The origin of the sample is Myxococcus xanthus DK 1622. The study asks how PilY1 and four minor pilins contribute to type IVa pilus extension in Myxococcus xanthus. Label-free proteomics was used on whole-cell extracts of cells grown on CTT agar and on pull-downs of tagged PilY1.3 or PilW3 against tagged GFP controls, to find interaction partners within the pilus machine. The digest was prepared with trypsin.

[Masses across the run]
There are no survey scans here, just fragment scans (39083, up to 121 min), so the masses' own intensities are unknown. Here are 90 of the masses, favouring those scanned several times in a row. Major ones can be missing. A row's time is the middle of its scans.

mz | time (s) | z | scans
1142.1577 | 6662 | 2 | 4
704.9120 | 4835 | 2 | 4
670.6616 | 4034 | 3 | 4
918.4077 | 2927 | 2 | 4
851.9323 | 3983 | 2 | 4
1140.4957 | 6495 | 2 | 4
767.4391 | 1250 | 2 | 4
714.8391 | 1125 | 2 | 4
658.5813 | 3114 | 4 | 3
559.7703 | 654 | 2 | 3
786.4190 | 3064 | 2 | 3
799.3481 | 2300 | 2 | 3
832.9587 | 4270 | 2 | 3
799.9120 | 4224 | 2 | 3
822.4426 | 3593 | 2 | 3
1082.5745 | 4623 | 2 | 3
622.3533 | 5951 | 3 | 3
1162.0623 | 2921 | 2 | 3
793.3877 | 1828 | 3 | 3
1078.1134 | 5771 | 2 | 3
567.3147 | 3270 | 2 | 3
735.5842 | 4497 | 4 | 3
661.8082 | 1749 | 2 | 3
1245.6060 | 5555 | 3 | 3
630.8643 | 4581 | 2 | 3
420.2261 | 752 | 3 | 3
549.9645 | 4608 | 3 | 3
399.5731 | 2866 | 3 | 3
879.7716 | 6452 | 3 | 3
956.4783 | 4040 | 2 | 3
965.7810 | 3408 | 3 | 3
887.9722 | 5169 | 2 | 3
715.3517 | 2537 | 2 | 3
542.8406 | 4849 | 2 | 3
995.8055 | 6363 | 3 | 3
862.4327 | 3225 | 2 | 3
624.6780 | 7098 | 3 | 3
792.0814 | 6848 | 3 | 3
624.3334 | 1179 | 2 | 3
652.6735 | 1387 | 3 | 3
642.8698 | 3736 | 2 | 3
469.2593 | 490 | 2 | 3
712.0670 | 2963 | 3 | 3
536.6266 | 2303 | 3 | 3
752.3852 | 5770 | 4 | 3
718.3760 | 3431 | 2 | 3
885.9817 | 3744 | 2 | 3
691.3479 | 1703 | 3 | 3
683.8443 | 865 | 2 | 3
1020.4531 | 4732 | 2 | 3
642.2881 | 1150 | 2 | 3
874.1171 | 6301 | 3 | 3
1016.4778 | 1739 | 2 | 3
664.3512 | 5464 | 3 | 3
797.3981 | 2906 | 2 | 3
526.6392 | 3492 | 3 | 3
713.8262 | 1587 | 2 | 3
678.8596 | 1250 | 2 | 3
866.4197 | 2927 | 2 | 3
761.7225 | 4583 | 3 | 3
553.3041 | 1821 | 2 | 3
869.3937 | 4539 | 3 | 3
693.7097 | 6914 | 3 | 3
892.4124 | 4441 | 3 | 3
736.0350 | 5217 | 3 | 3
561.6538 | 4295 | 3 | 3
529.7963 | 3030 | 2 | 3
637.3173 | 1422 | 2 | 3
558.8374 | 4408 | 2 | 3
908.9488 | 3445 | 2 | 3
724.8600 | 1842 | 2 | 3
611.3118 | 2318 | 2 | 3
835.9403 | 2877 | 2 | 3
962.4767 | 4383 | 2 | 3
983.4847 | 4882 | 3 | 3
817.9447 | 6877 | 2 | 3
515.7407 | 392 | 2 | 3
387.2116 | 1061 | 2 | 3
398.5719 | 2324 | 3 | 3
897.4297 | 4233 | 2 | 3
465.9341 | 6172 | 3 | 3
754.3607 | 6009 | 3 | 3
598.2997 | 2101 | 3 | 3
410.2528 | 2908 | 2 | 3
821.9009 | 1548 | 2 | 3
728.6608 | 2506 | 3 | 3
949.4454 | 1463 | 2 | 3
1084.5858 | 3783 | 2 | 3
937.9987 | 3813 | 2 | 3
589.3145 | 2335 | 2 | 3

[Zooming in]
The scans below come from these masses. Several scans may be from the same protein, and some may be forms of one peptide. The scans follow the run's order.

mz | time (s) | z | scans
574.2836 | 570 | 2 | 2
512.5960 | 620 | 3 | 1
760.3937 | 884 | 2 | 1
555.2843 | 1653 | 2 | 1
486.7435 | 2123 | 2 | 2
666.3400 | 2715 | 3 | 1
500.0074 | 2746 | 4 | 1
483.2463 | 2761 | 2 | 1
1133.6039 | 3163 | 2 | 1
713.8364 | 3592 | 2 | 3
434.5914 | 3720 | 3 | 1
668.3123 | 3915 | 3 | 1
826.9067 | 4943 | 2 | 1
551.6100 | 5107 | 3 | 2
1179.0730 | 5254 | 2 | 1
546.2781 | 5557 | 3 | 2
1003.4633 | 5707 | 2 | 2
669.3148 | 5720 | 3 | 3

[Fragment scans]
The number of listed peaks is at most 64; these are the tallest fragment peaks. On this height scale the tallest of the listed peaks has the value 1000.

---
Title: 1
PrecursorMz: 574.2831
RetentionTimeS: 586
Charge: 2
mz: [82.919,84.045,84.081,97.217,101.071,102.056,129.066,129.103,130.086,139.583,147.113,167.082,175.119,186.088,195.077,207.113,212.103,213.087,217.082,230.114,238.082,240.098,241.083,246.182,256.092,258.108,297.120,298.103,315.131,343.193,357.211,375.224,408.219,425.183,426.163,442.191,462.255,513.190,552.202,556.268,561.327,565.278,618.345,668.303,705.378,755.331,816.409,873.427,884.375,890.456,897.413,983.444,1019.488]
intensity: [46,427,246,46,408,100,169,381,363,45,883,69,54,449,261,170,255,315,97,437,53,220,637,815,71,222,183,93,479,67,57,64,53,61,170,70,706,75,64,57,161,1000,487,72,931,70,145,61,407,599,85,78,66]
What it could be:
1) QEGQSGVSEVK	almost certain
Protein: Isocitrate dehydrogenase [NADP] (icd, Q1D6J3)
Peak identities:
- y1 +K, 147.113
- y2 +V, 246.182
- y3 +E, 375.224
- y4 +S, 462.255
- y5 +V, 561.327
- y6 +G, 618.345
- y7 +S, 705.378
- y9 +GQ, 890.456
- y10 +E, 1019.488
- b2 +QE, 258.108
- b3 +G, 315.131
- y1-H2O, 129.103
- y1-NH3, 130.086
- y3-H2O, 357.211
- y8-NH3, 816.409
- y8-H2O 2+, 408.219
- y9-NH3, 873.427
- b2-H2O, 240.098
- b2-NH3, 241.083
- b3-H2O, 297.120
- b3-NH3, 298.103
- b4-H2O, 425.183
- b4-NH3, 426.163
- b5-NH3, 513.190
- b7-H2O, 668.303
- b8-H2O, 755.331
- b9-H2O, 884.375
- b10-H2O, 983.444
- a1, 101.071
- a2, 230.114
- parent-H2O 2+, 565.278
- internal GQ, 186.088
- internal SE, 217.082
- immonium E-H2O, 84.045
- immonium K-NH3, 84.081
- immonium E, 102.056

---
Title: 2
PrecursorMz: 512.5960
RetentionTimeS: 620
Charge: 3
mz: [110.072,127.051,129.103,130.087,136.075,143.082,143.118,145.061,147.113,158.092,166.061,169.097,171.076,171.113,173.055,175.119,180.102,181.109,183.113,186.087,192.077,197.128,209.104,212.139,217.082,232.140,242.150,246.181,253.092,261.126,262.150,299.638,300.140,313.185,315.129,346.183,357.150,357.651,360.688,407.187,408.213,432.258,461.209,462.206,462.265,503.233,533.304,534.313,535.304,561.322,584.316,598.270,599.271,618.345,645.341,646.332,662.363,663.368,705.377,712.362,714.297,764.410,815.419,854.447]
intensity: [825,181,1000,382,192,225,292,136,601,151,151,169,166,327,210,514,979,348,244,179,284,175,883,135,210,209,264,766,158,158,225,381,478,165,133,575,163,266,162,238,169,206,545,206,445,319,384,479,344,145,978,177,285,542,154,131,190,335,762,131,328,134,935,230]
Compared with scan 1, the neutral mass is about 388.21 Da heavier. Recurring here: that scan's y1, y2, y5, y6 and y7.
What it could be:
1) LM[Oxidation]KQEGQSGVSEVK	almost certain
Protein: Isocitrate dehydrogenase [NADP] (icd, Q1D6J3)
Peak identities:
- y1 +K, 147.113
- y2 +V, 246.181
- y5 +VSE, 561.322
- y6 +G, 618.345
- y7 +S, 705.377
- b2 +LM[Oxidation], 261.126
- y1-H2O, 129.103
- y1-NH3, 130.087
- y8-H2O, 815.419
- y8-H2O 2+, 408.213
- b2-CH4SO, 197.128
- internal QEG, 315.129

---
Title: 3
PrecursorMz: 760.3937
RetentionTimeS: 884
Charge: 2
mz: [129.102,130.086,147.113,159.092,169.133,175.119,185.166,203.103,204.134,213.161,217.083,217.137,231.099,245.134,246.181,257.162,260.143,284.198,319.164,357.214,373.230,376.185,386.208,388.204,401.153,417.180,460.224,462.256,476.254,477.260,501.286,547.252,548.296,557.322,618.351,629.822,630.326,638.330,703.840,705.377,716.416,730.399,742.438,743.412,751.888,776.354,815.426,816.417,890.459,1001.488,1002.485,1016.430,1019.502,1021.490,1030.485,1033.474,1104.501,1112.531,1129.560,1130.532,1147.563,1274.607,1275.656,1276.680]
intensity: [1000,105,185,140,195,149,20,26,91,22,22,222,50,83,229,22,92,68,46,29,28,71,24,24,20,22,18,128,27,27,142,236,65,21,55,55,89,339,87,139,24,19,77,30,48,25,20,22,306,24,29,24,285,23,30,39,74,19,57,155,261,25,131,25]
Against scan 2, the neutral mass is about 15.99 Da lighter. The peaks in common include that scan's y1, y2, y6 and y7. Moved by the same mass: that scan's b2 to 245.134.
What it could be:
1) LMKQEGQSGVSEVK	almost certain
Protein: Isocitrate dehydrogenase [NADP] (icd, Q1D6J3)
Peak identities:
- y1 +K, 147.113
- y2 +V, 246.181
- y4 +SE, 462.256
- y6 +GV, 618.351
- y7 +S, 705.377
- y9 +GQ, 890.459
- y10 +E, 1019.502
- y11 +Q, 1147.563
- y12 +K, 1275.656
- y12 2+, 638.330
- b2 +LM, 245.134
- b3 +K, 373.230
- b4 +Q, 501.286
- b5 +E, 630.326
- b12, 1274.607
- y1-H2O, 129.102
- y1-NH3, 130.086
- y3-H2O, 357.214
- y8-H2O, 815.426
- y8-NH3, 816.417
- y10-H2O, 1001.488
- y10-NH3, 1002.485
- y11-H2O, 1129.560
- y11-NH3, 1130.532
- y12-NH3 2+, 629.822
- a2, 217.137
- parent-NH3 2+, 751.888
- internal SE, 217.083
- internal KQ, 257.162
- internal MK, 260.143
- internal MKQ, 388.204

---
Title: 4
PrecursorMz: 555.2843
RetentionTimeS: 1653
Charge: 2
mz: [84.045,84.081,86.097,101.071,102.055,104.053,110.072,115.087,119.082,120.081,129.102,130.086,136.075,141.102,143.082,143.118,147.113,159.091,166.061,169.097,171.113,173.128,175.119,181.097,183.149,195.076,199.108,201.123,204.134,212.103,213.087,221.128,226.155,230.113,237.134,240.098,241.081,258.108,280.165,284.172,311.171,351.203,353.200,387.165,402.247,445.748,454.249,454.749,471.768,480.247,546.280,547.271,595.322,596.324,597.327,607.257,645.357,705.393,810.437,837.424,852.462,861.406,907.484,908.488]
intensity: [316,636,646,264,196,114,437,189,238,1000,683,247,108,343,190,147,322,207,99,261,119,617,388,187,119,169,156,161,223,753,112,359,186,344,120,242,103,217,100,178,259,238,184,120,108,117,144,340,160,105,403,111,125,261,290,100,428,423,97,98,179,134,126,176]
What it could be:
1) QEFPKEFGK	almost certain
Protein: Isocitrate dehydrogenase [NADP] (icd, Q1D6J3)
Peak identities:
- y1 +K, 147.113
- y2 +G, 204.134
- y3 +F, 351.203
- y4 +E, 480.247
- y6 +PK, 705.393
- y6 2+, 353.200
- y7 +F, 852.462
- b2 +QE, 258.108
- y1-H2O, 129.102
- y1-NH3, 130.086
- b2-H2O, 240.098
- b2-NH3, 241.081
- b3-H2O, 387.165
- a1, 101.071
- a2, 230.113
- parent-H2O 2+, 546.280
- immonium E-H2O, 84.045
- immonium K-NH3, 84.081
- immonium E, 102.055
- immonium F, 120.081

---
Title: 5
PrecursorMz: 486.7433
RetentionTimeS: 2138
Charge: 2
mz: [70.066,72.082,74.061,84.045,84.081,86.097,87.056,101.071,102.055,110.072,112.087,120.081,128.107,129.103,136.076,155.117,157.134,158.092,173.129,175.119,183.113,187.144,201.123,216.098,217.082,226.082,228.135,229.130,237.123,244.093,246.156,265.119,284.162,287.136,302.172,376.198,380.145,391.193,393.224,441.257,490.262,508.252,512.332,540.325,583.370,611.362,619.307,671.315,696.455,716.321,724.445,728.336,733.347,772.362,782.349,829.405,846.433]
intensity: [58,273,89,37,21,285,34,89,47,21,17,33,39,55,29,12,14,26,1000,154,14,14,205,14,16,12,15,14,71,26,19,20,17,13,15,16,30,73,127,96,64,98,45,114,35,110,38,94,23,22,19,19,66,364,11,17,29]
What it could be:
1) TVTYDFAR	almost certain
Protein: Isocitrate dehydrogenase [NADP] (icd, Q1D6J3)
Peak identities:
- y1 +R, 175.119
- y2 +A, 246.156
- y3 +F, 393.224
- y4 +D, 508.252
- y5 +Y, 671.315
- y6 +T, 772.362
- b2 +TV, 201.123
- b3 +T, 302.172
- y1-NH3, 158.092
- y2-NH3, 229.130
- y3-NH3, 376.198
- b2-H2O, 183.113
- b3-H2O, 284.162
- a1, 74.061
- a2, 173.129
- internal TY-CO, 237.123
- internal TY, 265.119
- internal TYD, 380.145
- immonium V, 72.082
- immonium R-NH3, 112.087
- immonium F, 120.081
- immonium Y, 136.076

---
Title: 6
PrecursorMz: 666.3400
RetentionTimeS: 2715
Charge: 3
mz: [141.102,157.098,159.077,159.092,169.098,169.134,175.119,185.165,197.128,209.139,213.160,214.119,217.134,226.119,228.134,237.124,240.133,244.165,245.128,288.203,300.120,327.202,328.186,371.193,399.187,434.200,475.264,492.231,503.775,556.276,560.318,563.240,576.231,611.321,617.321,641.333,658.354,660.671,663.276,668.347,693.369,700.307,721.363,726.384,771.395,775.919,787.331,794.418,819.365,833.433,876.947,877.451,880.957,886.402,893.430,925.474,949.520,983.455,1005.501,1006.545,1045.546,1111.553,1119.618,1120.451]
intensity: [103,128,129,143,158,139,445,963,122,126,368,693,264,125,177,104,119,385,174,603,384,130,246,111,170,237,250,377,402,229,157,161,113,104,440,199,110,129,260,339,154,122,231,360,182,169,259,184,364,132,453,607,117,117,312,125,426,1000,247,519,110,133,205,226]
What it could be:
1) FPSDVGLGIKPVSHEGSDR	almost certain
Protein: Isocitrate dehydrogenase [NADP] (icd, Q1D6J3)
Peak identities:
- y1 +R, 175.119
- y4 +GSD, 434.200
- y5 +E, 563.240
- y6 +H, 700.307
- y7 +S, 787.331
- y8 +V, 886.402
- y9 +P, 983.455
- y9 2+, 492.231
- y10 +K, 1111.553
- y10 2+, 556.276
- y12 2+ +GI, 641.333
- y14 2+ +GL, 726.384
- y15 2+ +V, 775.919
- y16 2+ +D, 833.433
- y17 2+ +S, 876.947
- y18 2+ +P, 925.474
- y18 3+, 617.321
- b2 +FP, 245.128
- a2, 217.134
- parent-NH3 3+, 660.671
- internal GLG, 228.134
- internal PSD, 300.120
- internal PSDV, 399.187
- y17 2+ isotope, 877.451
Probable co-eluting peptide: VNIGPALGHADLR (2+, m/z 666.87): b2 214.119, y2 288.203, b3 327.202, y6 668.347, y9 949.520, y10 1006.545, b11 1045.546

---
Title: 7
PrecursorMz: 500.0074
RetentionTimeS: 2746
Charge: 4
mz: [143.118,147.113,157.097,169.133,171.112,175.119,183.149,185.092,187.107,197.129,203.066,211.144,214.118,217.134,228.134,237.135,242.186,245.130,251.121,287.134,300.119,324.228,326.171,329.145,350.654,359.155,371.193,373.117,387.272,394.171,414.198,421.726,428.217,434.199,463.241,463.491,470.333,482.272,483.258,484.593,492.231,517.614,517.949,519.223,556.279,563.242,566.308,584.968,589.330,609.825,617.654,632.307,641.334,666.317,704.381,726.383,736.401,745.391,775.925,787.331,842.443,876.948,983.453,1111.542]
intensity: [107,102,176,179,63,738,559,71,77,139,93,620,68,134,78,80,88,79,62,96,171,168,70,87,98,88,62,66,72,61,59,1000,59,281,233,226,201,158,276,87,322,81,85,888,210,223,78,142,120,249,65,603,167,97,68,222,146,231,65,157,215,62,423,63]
The same neutral mass as scan 6, in a different charge state. Recurring here: that scan's y9, y9 2+, y10, y10 2+, y12 2+, y14 2+, y15 2+ and y17 2+.
What it could be:
1) FPSDVGLGIKPVSHEGSDR	almost certain
Protein: Isocitrate dehydrogenase [NADP] (icd, Q1D6J3)
Peak identities:
- y1 +R, 175.119
- y4 +GSD, 434.199
- y5 +E, 563.242
- y6 2+ +H, 350.654
- y7 +S, 787.331
- y7 2+, 394.171
- y9 +PV, 983.453
- y9 2+, 492.231
- y10 +K, 1111.542
- y10 2+, 556.279
- y12 2+ +GI, 641.334
- y14 2+ +GL, 726.383
- y14 3+, 484.593
- y15 2+ +V, 775.925
- y15 3+, 517.614
- y17 2+ +SD, 876.948
- y17 3+, 584.968
- y18 4+ +P, 463.241
- b2 +FP, 245.130
- a2, 217.134
- internal GLG, 228.134
- internal PSD, 300.119
- internal SDVG, 359.155
- y18 4+ isotope, 463.491
- y15 3+ isotope, 517.949

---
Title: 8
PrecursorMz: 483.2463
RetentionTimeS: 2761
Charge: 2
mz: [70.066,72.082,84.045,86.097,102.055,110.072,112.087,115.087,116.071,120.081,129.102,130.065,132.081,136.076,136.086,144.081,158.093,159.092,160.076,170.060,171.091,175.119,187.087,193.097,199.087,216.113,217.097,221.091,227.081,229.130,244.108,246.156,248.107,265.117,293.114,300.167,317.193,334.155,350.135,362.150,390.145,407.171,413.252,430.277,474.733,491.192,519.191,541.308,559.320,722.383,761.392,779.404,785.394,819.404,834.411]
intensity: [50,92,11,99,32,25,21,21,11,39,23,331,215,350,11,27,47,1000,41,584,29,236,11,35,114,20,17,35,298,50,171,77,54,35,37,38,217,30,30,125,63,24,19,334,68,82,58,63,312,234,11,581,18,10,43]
What it could be:
1) WGYELAAR	almost certain
Protein: Isocitrate dehydrogenase [NADP] (icd, Q1D6J3)
Peak identities:
- y1 +R, 175.119
- y2 +A, 246.156
- y3 +A, 317.193
- y4 +L, 430.277
- y5 +E, 559.320
- y6 +Y, 722.383
- y7 +G, 779.404
- b2 +WG, 244.108
- b3 +Y, 407.171
- y1-NH3, 158.093
- y2-NH3, 229.130
- y3-NH3, 300.167
- y4-NH3, 413.252
- y5-H2O, 541.308
- y7-H2O, 761.392
- a2, 216.113
- parent-NH3 2+, 474.733
- internal GY-CO, 193.097
- internal GY, 221.091
- internal YE-CO, 265.117
- internal YE, 293.114
- internal GYE, 350.135
- immonium E-H2O, 84.045
- immonium L/I, 86.097
- immonium E, 102.055
- immonium R-NH3, 112.087
- immonium Y, 136.076
- immonium W, 159.092

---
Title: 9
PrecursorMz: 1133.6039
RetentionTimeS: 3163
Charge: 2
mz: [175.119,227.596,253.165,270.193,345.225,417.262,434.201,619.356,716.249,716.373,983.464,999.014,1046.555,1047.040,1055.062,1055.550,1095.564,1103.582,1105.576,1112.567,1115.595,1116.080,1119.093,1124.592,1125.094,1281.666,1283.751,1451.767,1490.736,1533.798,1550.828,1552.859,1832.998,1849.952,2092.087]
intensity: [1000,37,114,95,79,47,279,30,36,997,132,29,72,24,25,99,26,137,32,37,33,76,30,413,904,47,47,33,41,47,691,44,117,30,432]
Compared with scan 7, this peptide measures about 269.19 Da heavier. Shared peaks include that scan's y1, y4 and y9.
What it could be:
1) IRFPSDVGLGIKPVSHEGSDR	highly likely
Protein: Isocitrate dehydrogenase [NADP] (icd, Q1D6J3)
Peak identities:
- y1 +R, 175.119
- y4 +GSD, 434.201
- y9, 983.464
- y12 +GIK, 1281.666
- y14 +GL, 1451.767
- y15 +V, 1550.828
- y18 +PSD, 1849.952
- y19 2+ +F, 999.014
- b2 +IR, 270.193
- b3 +F, 417.262
- b6 +PSD, 716.373
- b12, 1283.751
- b17, 1832.998
- b20 +GSD, 2092.087
- b20 2+, 1046.555
- y15-NH3, 1533.798
- b2-NH3, 253.165
- parent-H2O 2+, 1124.592
- parent-NH3 2+, 1125.094

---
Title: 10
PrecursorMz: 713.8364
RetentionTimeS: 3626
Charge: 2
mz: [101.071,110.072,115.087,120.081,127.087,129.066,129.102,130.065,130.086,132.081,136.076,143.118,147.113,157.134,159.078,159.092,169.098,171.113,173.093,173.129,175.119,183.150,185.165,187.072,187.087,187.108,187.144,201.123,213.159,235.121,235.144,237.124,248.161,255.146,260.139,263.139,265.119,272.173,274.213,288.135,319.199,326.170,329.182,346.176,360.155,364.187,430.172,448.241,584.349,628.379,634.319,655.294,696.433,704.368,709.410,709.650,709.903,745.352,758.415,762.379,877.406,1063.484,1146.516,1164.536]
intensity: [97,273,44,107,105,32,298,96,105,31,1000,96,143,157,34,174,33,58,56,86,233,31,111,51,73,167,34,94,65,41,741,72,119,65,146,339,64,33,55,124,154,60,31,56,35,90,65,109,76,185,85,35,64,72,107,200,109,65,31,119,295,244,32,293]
What it could be:
1) VYTWDQWEATK	almost certain
Protein: Isocitrate dehydrogenase [NADP] (icd, Q1D6J3)
Peak identities:
- y1 +K, 147.113
- y2 +T, 248.161
- y3 +A, 319.199
- y4 +E, 448.241
- y5 +W, 634.319
- y6 +Q, 762.379
- y7 +D, 877.406
- y8 +W, 1063.484
- y9 +T, 1164.536
- b2 +VY, 263.139
- b3 +T, 364.187
- y1-H2O, 129.102
- y1-NH3, 130.086
- y6-NH3, 745.352
- y9-H2O, 1146.516
- y10-H2O 2+, 655.294
- b3-H2O, 346.176
- a2, 235.144
- internal AT, 173.093
- internal YT-CO, 237.124
- internal TW-CO, 260.139
- internal YT, 265.119
- internal TW, 288.135
- internal WDQ, 430.172
- immonium Q, 101.071
- immonium Y, 136.076
- immonium W, 159.092

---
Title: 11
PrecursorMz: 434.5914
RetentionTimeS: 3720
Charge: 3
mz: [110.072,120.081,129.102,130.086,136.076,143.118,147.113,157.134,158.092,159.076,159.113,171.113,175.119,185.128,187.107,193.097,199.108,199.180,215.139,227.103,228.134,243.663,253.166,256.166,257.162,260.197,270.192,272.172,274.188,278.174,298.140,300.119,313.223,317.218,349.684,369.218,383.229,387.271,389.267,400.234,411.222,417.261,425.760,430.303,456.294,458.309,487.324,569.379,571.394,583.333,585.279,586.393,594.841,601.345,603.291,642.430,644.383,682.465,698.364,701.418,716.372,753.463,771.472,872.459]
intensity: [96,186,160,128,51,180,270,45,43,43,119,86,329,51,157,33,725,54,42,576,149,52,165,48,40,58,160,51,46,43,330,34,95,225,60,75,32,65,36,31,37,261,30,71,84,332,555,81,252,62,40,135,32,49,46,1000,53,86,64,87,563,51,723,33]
Compared with scan 9, the neutral mass is about 964.44 Da lighter. Recurring here: scan 9's b2, b3 and b6. Shifted by that mass: that scan's y12 to 317.218 (y3 here), y14 to 487.324 (y5 here), y15 to 586.393 (y6 here).
What it could be:
1) IRFPSDVGLGIK	almost certain
Protein: Isocitrate dehydrogenase [NADP] (icd, Q1D6J3)
Peak identities:
- y1 +K, 147.113
- y2 +I, 260.197
- y3 +G, 317.218
- y3 2+, 159.113
- y4 +L, 430.303
- y5 +G, 487.324
- y6 +V, 586.393
- y7 +D, 701.418
- y11 2+, 594.841
- b2 +IR, 270.192
- b3 +F, 417.261
- b5 +PS, 601.345
- b6 +D, 716.372
- b8 +VG, 872.459
- y1-H2O, 129.102
- y1-NH3, 130.086
- b2-NH3, 253.166
- b3-NH3, 400.234
- b5-H2O, 583.333
- b6-H2O, 698.364
- b6-H2O 2+, 349.684
- a3, 389.267
- internal GLG, 228.134
- internal PSD, 300.119
- immonium F, 120.081

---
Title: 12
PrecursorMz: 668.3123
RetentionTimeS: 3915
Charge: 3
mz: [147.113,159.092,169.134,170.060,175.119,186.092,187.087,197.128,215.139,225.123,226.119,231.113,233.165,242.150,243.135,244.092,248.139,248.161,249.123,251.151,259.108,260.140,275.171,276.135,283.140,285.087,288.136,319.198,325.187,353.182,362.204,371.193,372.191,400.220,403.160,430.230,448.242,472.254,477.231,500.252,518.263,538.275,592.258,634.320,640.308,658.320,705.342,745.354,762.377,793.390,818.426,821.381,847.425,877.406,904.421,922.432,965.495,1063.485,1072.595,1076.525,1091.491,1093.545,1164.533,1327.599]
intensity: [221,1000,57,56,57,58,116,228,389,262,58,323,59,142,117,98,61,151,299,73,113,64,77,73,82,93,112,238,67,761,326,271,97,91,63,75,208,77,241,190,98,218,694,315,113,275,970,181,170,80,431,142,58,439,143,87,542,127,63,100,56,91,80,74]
Compared with scan 10, this peptide measures about 576.26 Da heavier. The peaks in common include that scan's y2, y3, y4, y5, y6, y7, y8 and y9.
What it could be:
1) EFGDKVYTWDQWEATK	almost certain
Protein: Isocitrate dehydrogenase [NADP] (icd, Q1D6J3)
Peak identities:
- y1 +K, 147.113
- y2 +T, 248.161
- y3 +A, 319.198
- y4 +E, 448.242
- y5 +W, 634.320
- y6 +Q, 762.377
- y7 +D, 877.406
- y8 +W, 1063.485
- y9 +T, 1164.533
- y10 +Y, 1327.599
- y4-H2O, 430.230
- y6-NH3, 745.354
- b2-H2O, 259.108
- b6-H2O, 658.320
- b7-H2O, 821.381
- b8-H2O, 922.432
- a2, 249.123
- internal GDKV, 400.220
- internal TWD, 403.160
- immonium W, 159.092

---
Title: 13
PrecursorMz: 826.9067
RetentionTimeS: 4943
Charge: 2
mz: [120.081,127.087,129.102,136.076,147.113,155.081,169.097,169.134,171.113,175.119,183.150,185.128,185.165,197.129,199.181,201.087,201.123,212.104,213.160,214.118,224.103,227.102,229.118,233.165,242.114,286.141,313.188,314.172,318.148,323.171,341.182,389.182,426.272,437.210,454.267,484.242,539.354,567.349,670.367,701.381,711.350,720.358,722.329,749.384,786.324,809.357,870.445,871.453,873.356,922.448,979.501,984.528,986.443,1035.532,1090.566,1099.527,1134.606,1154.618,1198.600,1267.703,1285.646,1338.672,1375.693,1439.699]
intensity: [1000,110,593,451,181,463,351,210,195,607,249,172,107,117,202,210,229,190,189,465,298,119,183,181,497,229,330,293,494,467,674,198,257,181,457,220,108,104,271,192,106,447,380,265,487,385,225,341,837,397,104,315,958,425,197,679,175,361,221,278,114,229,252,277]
What it could be:
1) VNPGSVILSGEM[Oxidation]MFR	about even
2) VNPGSVILSGEMM[Oxidation]FR	less likely
The peaks do not settle the modification site.
Protein: Isocitrate dehydrogenase [NADP] (icd, Q1D6J3)
Peak identities (top candidate):
- y1 +R, 175.119
- y6, 786.324
- y7 +S, 873.356
- y8 +L, 986.443
- y9 +I, 1099.527
- y10 +V, 1198.600
- y13 +PGS, 1439.699
- y13 2+, 720.358
- b2 +VN, 214.118
- y6-CH4SO, 722.329
- y7-CH4SO, 809.357
- y8-CH4SO, 922.448
- y9-CH4SO, 1035.532
- y13-H2O 2+, 711.350
- b5-H2O, 437.210
- internal PGS-H2O, 224.103
- internal PGS, 242.114
- internal PGSV, 341.182
- internal PGSVI, 454.267
- internal PGSVIL, 567.349
- immonium F, 120.081

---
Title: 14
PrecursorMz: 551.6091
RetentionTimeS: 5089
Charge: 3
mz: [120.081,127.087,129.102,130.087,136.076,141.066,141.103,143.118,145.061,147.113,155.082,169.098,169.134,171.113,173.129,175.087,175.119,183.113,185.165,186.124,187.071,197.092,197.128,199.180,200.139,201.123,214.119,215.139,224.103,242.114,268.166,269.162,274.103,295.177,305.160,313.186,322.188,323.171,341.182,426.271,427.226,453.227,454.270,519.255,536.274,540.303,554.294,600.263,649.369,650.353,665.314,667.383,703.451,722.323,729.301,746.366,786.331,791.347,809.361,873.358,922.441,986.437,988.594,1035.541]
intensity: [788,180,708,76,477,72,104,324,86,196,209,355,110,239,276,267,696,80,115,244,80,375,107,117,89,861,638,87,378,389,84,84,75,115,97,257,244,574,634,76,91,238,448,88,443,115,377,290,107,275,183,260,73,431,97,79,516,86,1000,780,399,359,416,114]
What it could be:
1) VNPGSVILSGEM[Oxidation]MFR	highly likely
Protein: Isocitrate dehydrogenase [NADP] (icd, Q1D6J3)
Peak identities:
- y1 +R, 175.119
- y2 +F, 322.188
- y3 +M, 453.227
- y4 +M[Oxidation], 600.263
- y5 +E, 729.301
- y6 +G, 786.331
- y7 +S, 873.358
- y8 +L, 986.437
- b2 +VN, 214.119
- b6, 554.294
- b7 +I, 667.383
- y2-NH3, 305.160
- y7-CH4SO, 809.361
- y8-CH4SO, 922.441
- b2-NH3, 197.092
- b7-H2O, 649.369
- b7-NH3, 650.353
- b11-H2O, 1035.541
- a2, 186.124
- internal PGS-H2O, 224.103
- internal PGS, 242.114
- internal SGE, 274.103
- internal PGSV, 341.182
- internal PGSVI, 454.270
- immonium F, 120.081

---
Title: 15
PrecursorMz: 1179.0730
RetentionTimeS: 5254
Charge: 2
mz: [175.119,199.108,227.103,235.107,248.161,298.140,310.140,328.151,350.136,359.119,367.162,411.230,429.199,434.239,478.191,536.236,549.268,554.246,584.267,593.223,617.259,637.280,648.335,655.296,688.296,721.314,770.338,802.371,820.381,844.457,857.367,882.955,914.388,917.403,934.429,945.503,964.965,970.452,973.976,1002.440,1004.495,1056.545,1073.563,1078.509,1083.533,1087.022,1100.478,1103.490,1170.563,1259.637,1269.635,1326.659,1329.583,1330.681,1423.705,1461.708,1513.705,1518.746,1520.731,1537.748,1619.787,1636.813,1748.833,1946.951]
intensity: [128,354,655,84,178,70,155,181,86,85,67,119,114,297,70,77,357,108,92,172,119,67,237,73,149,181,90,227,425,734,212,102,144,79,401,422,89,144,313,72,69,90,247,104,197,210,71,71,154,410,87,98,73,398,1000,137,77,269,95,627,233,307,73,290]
What it could be:
1) YADQDKVNPGSVILSGEMMFR	almost certain
Protein: Isocitrate dehydrogenase [NADP] (icd, Q1D6J3)
Peak identities:
- y1 +R, 175.119
- y4 +MMF, 584.267
- y6 +GE, 770.338
- y7 +S, 857.367
- y8 +L, 970.452
- y9 +I, 1083.533
- y11 +SV, 1269.635
- y12 +G, 1326.659
- y13 +P, 1423.705
- y14 +N, 1537.748
- y15 +V, 1636.813
- y16 2+ +K, 882.955
- y18 2+ +QD, 1004.495
- b2 +YA, 235.107
- b3 +D, 350.136
- b4 +Q, 478.191
- b5 +D, 593.223
- b6 +K, 721.314
- b7 +V, 820.381
- b8 +N, 934.429
- y14-NH3, 1520.731
- y15-NH3, 1619.787
- b7-H2O, 802.371
- b8-NH3, 917.403
- b10-NH3 2+, 536.236
- parent-NH3 2+, 1170.563
- internal DQD, 359.119

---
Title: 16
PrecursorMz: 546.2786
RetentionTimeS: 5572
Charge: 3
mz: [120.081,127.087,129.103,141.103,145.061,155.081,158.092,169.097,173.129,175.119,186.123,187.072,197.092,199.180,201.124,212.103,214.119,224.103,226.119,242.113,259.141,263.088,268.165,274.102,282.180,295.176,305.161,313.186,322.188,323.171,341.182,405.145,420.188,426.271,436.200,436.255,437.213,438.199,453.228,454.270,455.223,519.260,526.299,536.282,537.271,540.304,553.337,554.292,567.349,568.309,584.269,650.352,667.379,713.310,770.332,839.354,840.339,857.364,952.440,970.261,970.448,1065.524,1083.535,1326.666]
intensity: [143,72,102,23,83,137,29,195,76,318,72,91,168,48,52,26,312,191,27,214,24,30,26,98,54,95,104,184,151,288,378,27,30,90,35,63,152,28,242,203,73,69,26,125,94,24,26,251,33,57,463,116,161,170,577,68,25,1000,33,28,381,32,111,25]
Relative to scan 14, the neutral mass is about 15.99 Da lighter. The peaks in common include scan 14's b2, b6, b7, y1, y2 and y3. Shifted by that mass: scan 14's y4 to 584.269, y5 to 713.310, y6 to 770.332, y7 to 857.364, y8 to 970.448.
What it could be:
1) VNPGSVILSGEMMFR	almost certain
Protein: Isocitrate dehydrogenase [NADP] (icd, Q1D6J3)
Peak identities:
- y1 +R, 175.119
- y2 +F, 322.188
- y3 +M, 453.228
- y4 +M, 584.269
- y5 +E, 713.310
- y6 +G, 770.332
- y7 +S, 857.364
- y8 +L, 970.448
- y9 +I, 1083.535
- y12 +GSV, 1326.666
- b2 +VN, 214.119
- b5 +PGS, 455.223
- b6 +V, 554.292
- b7 +I, 667.379
- y1-NH3, 158.092
- y2-NH3, 305.161
- y3-NH3, 436.200
- y7-H2O, 839.354
- y7-NH3, 840.339
- y8-H2O, 952.440
- y9-H2O, 1065.524
- b2-NH3, 197.092
- b5-H2O, 437.213
- b5-NH3, 438.199
- b6-H2O, 536.282
- b6-NH3, 537.271
- b7-NH3, 650.352
- a2, 186.123
- a6, 526.299
- internal PG-CO, 127.087
- internal GS, 145.061
- internal PG, 155.081
- internal LS-CO, 173.129
- internal GE, 187.072
- internal LS, 201.124
- internal NP, 212.103
- internal PGS-H2O, 224.103
- internal PGS, 242.113
- internal MM, 263.088
- internal SGE, 274.102
- internal PGSV, 341.182
- internal SGEM, 405.145
- internal PGSVIL, 567.349
- immonium F, 120.081

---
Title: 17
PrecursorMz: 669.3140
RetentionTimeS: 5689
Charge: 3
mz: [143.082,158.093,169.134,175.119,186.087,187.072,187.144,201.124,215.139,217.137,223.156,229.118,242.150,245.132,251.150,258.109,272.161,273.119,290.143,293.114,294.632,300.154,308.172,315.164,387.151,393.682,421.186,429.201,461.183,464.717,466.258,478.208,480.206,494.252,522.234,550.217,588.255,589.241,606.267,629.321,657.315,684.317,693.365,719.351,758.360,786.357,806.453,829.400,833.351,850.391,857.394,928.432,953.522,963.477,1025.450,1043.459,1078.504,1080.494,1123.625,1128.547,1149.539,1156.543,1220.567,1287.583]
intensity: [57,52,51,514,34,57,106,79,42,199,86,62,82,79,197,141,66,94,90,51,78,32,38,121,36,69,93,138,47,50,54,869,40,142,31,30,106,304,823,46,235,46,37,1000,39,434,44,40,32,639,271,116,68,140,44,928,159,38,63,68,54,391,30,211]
What it could be:
1) HLGWYEAADLMIQGMDR	almost certain
Protein: Isocitrate dehydrogenase [NADP] (icd, Q1D6J3)
Peak identities:
- y1 +R, 175.119
- y2 +D, 290.143
- y3 +M, 421.186
- y4 +G, 478.208
- y5 +Q, 606.267
- y6 +I, 719.351
- y7 +M, 850.391
- y8 +L, 963.477
- y9 +D, 1078.504
- y10 +A, 1149.539
- y11 +A, 1220.567
- b2 +HL, 251.150
- b3 +G, 308.172
- b4 +W, 494.252
- b5 +Y, 657.315
- b6 +E, 786.357
- b6 2+, 393.682
- b7 +A, 857.394
- b7 2+, 429.201
- b8 +A, 928.432
- b8 2+, 464.717
- b9 +D, 1043.459
- b9 2+, 522.234
- b10 +L, 1156.543
- b11 +M, 1287.583
- y1-NH3, 158.093
- y2-NH3, 273.119
- y4-NH3, 461.183
- y5-H2O, 588.255
- y5-NH3, 589.241
- y5-H2O 2+, 294.632
- b9-H2O, 1025.450
- a2, 223.156
- a4, 466.258
- a5, 629.321
- a6, 758.360
- a7, 829.400
- a10, 1128.547
- internal AA, 143.082
- internal QG, 186.087
- internal AD, 187.072
- internal DL-CO, 201.124
- internal LM-CO, 217.137
- internal DL, 229.118
- internal IQ, 242.150
- internal LM, 245.132
- internal AAD, 258.109
- internal YE, 293.114
- internal ADL, 300.154
- internal EAAD, 387.151

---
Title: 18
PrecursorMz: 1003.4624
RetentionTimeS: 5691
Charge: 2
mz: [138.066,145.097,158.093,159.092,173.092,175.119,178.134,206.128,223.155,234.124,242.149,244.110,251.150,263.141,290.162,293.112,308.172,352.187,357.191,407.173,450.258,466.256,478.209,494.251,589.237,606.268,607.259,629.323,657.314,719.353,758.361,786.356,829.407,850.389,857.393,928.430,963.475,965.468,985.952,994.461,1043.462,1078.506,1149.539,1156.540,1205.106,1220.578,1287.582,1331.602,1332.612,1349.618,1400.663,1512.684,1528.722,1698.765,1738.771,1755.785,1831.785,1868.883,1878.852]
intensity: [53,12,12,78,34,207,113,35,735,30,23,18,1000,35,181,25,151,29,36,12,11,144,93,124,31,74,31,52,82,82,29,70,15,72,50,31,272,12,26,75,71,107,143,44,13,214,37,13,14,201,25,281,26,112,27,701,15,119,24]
The same neutral mass as scan 17, at another charge and at about the same time. The peaks in common include scan 17's y4, y5, y6, y7, y8, y9, y10 and y11.
What it could be:
1) HLGWYEAADLMIQGMDR	highly likely
Protein: Isocitrate dehydrogenase [NADP] (icd, Q1D6J3)
Peak identities:
- y1 +R, 175.119
- y4 +GMD, 478.209
- y5 +Q, 606.268
- y6 +I, 719.353
- y7 +M, 850.389
- y8 +L, 963.475
- y9 +D, 1078.506
- y10 +A, 1149.539
- y11 +A, 1220.578
- y12 +E, 1349.618
- y13 +Y, 1512.684
- y14 +W, 1698.765
- y15 +G, 1755.785
- y16 +L, 1868.883
- b2 +HL, 251.150
- b3 +G, 308.172
- b4 +W, 494.251
- b5 +Y, 657.314
- b6 +E, 786.356
- b7 +A, 857.393
- b8 +A, 928.430
- b9 +D, 1043.462
- b10 +L, 1156.540
- b11 +M, 1287.582
- b12 +I, 1400.663
- b13 +Q, 1528.722
- y1-NH3, 158.093
- y5-NH3, 589.237
- y12-H2O, 1331.602
- y15-NH3, 1738.771
- b3-H2O, 290.162
- a2, 223.155
- a4, 466.256
- a5, 629.323
- a6, 758.361
- parent-H2O 2+, 994.461
- internal IQ, 242.149
- internal GW, 244.110
- internal YE, 293.112
- internal LGW, 357.191
- internal GWY, 407.173
- immonium W, 159.092
- y12-H2O isotope, 1332.612

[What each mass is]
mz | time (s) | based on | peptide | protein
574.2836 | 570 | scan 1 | QEGQSGVSEVK | icd
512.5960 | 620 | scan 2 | LM[Oxidation]KQEGQSGVSEVK | icd
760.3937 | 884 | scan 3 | LMKQEGQSGVSEVK | icd
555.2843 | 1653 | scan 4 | QEFPKEFGK | icd
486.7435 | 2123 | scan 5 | TVTYDFAR | icd
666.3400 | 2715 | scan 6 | FPSDVGLGIKPVSHEGSDR | icd
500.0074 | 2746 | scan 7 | FPSDVGLGIKPVSHEGSDR | icd
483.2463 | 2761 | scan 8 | WGYELAAR | icd
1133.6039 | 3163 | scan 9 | IRFPSDVGLGIKPVSHEGSDR | icd
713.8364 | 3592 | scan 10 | VYTWDQWEATK | icd
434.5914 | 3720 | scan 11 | IRFPSDVGLGIK | icd
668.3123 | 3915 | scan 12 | EFGDKVYTWDQWEATK | icd
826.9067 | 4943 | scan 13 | VNPGSVILSGEM[Oxidation]MFR (site uncertain) | icd
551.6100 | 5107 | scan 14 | VNPGSVILSGEM[Oxidation]MFR | icd
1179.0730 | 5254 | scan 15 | YADQDKVNPGSVILSGEMMFR | icd
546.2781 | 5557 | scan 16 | VNPGSVILSGEMMFR | icd
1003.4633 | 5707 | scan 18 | HLGWYEAADLMIQGMDR | icd
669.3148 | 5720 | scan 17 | HLGWYEAADLMIQGMDR | icd

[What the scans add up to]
- Scans 1, 2, 3, 4, 5, 6, 7, 8, 9, 10, 11, 12, 13, 14, 15, 16, 17 and 18: 13 peptides of Isocitrate dehydrogenase [NADP] (icd, Q1D6J3). These scans cover residues 175-204, 240-263, 356-393 and 399-420 of its 432 residues.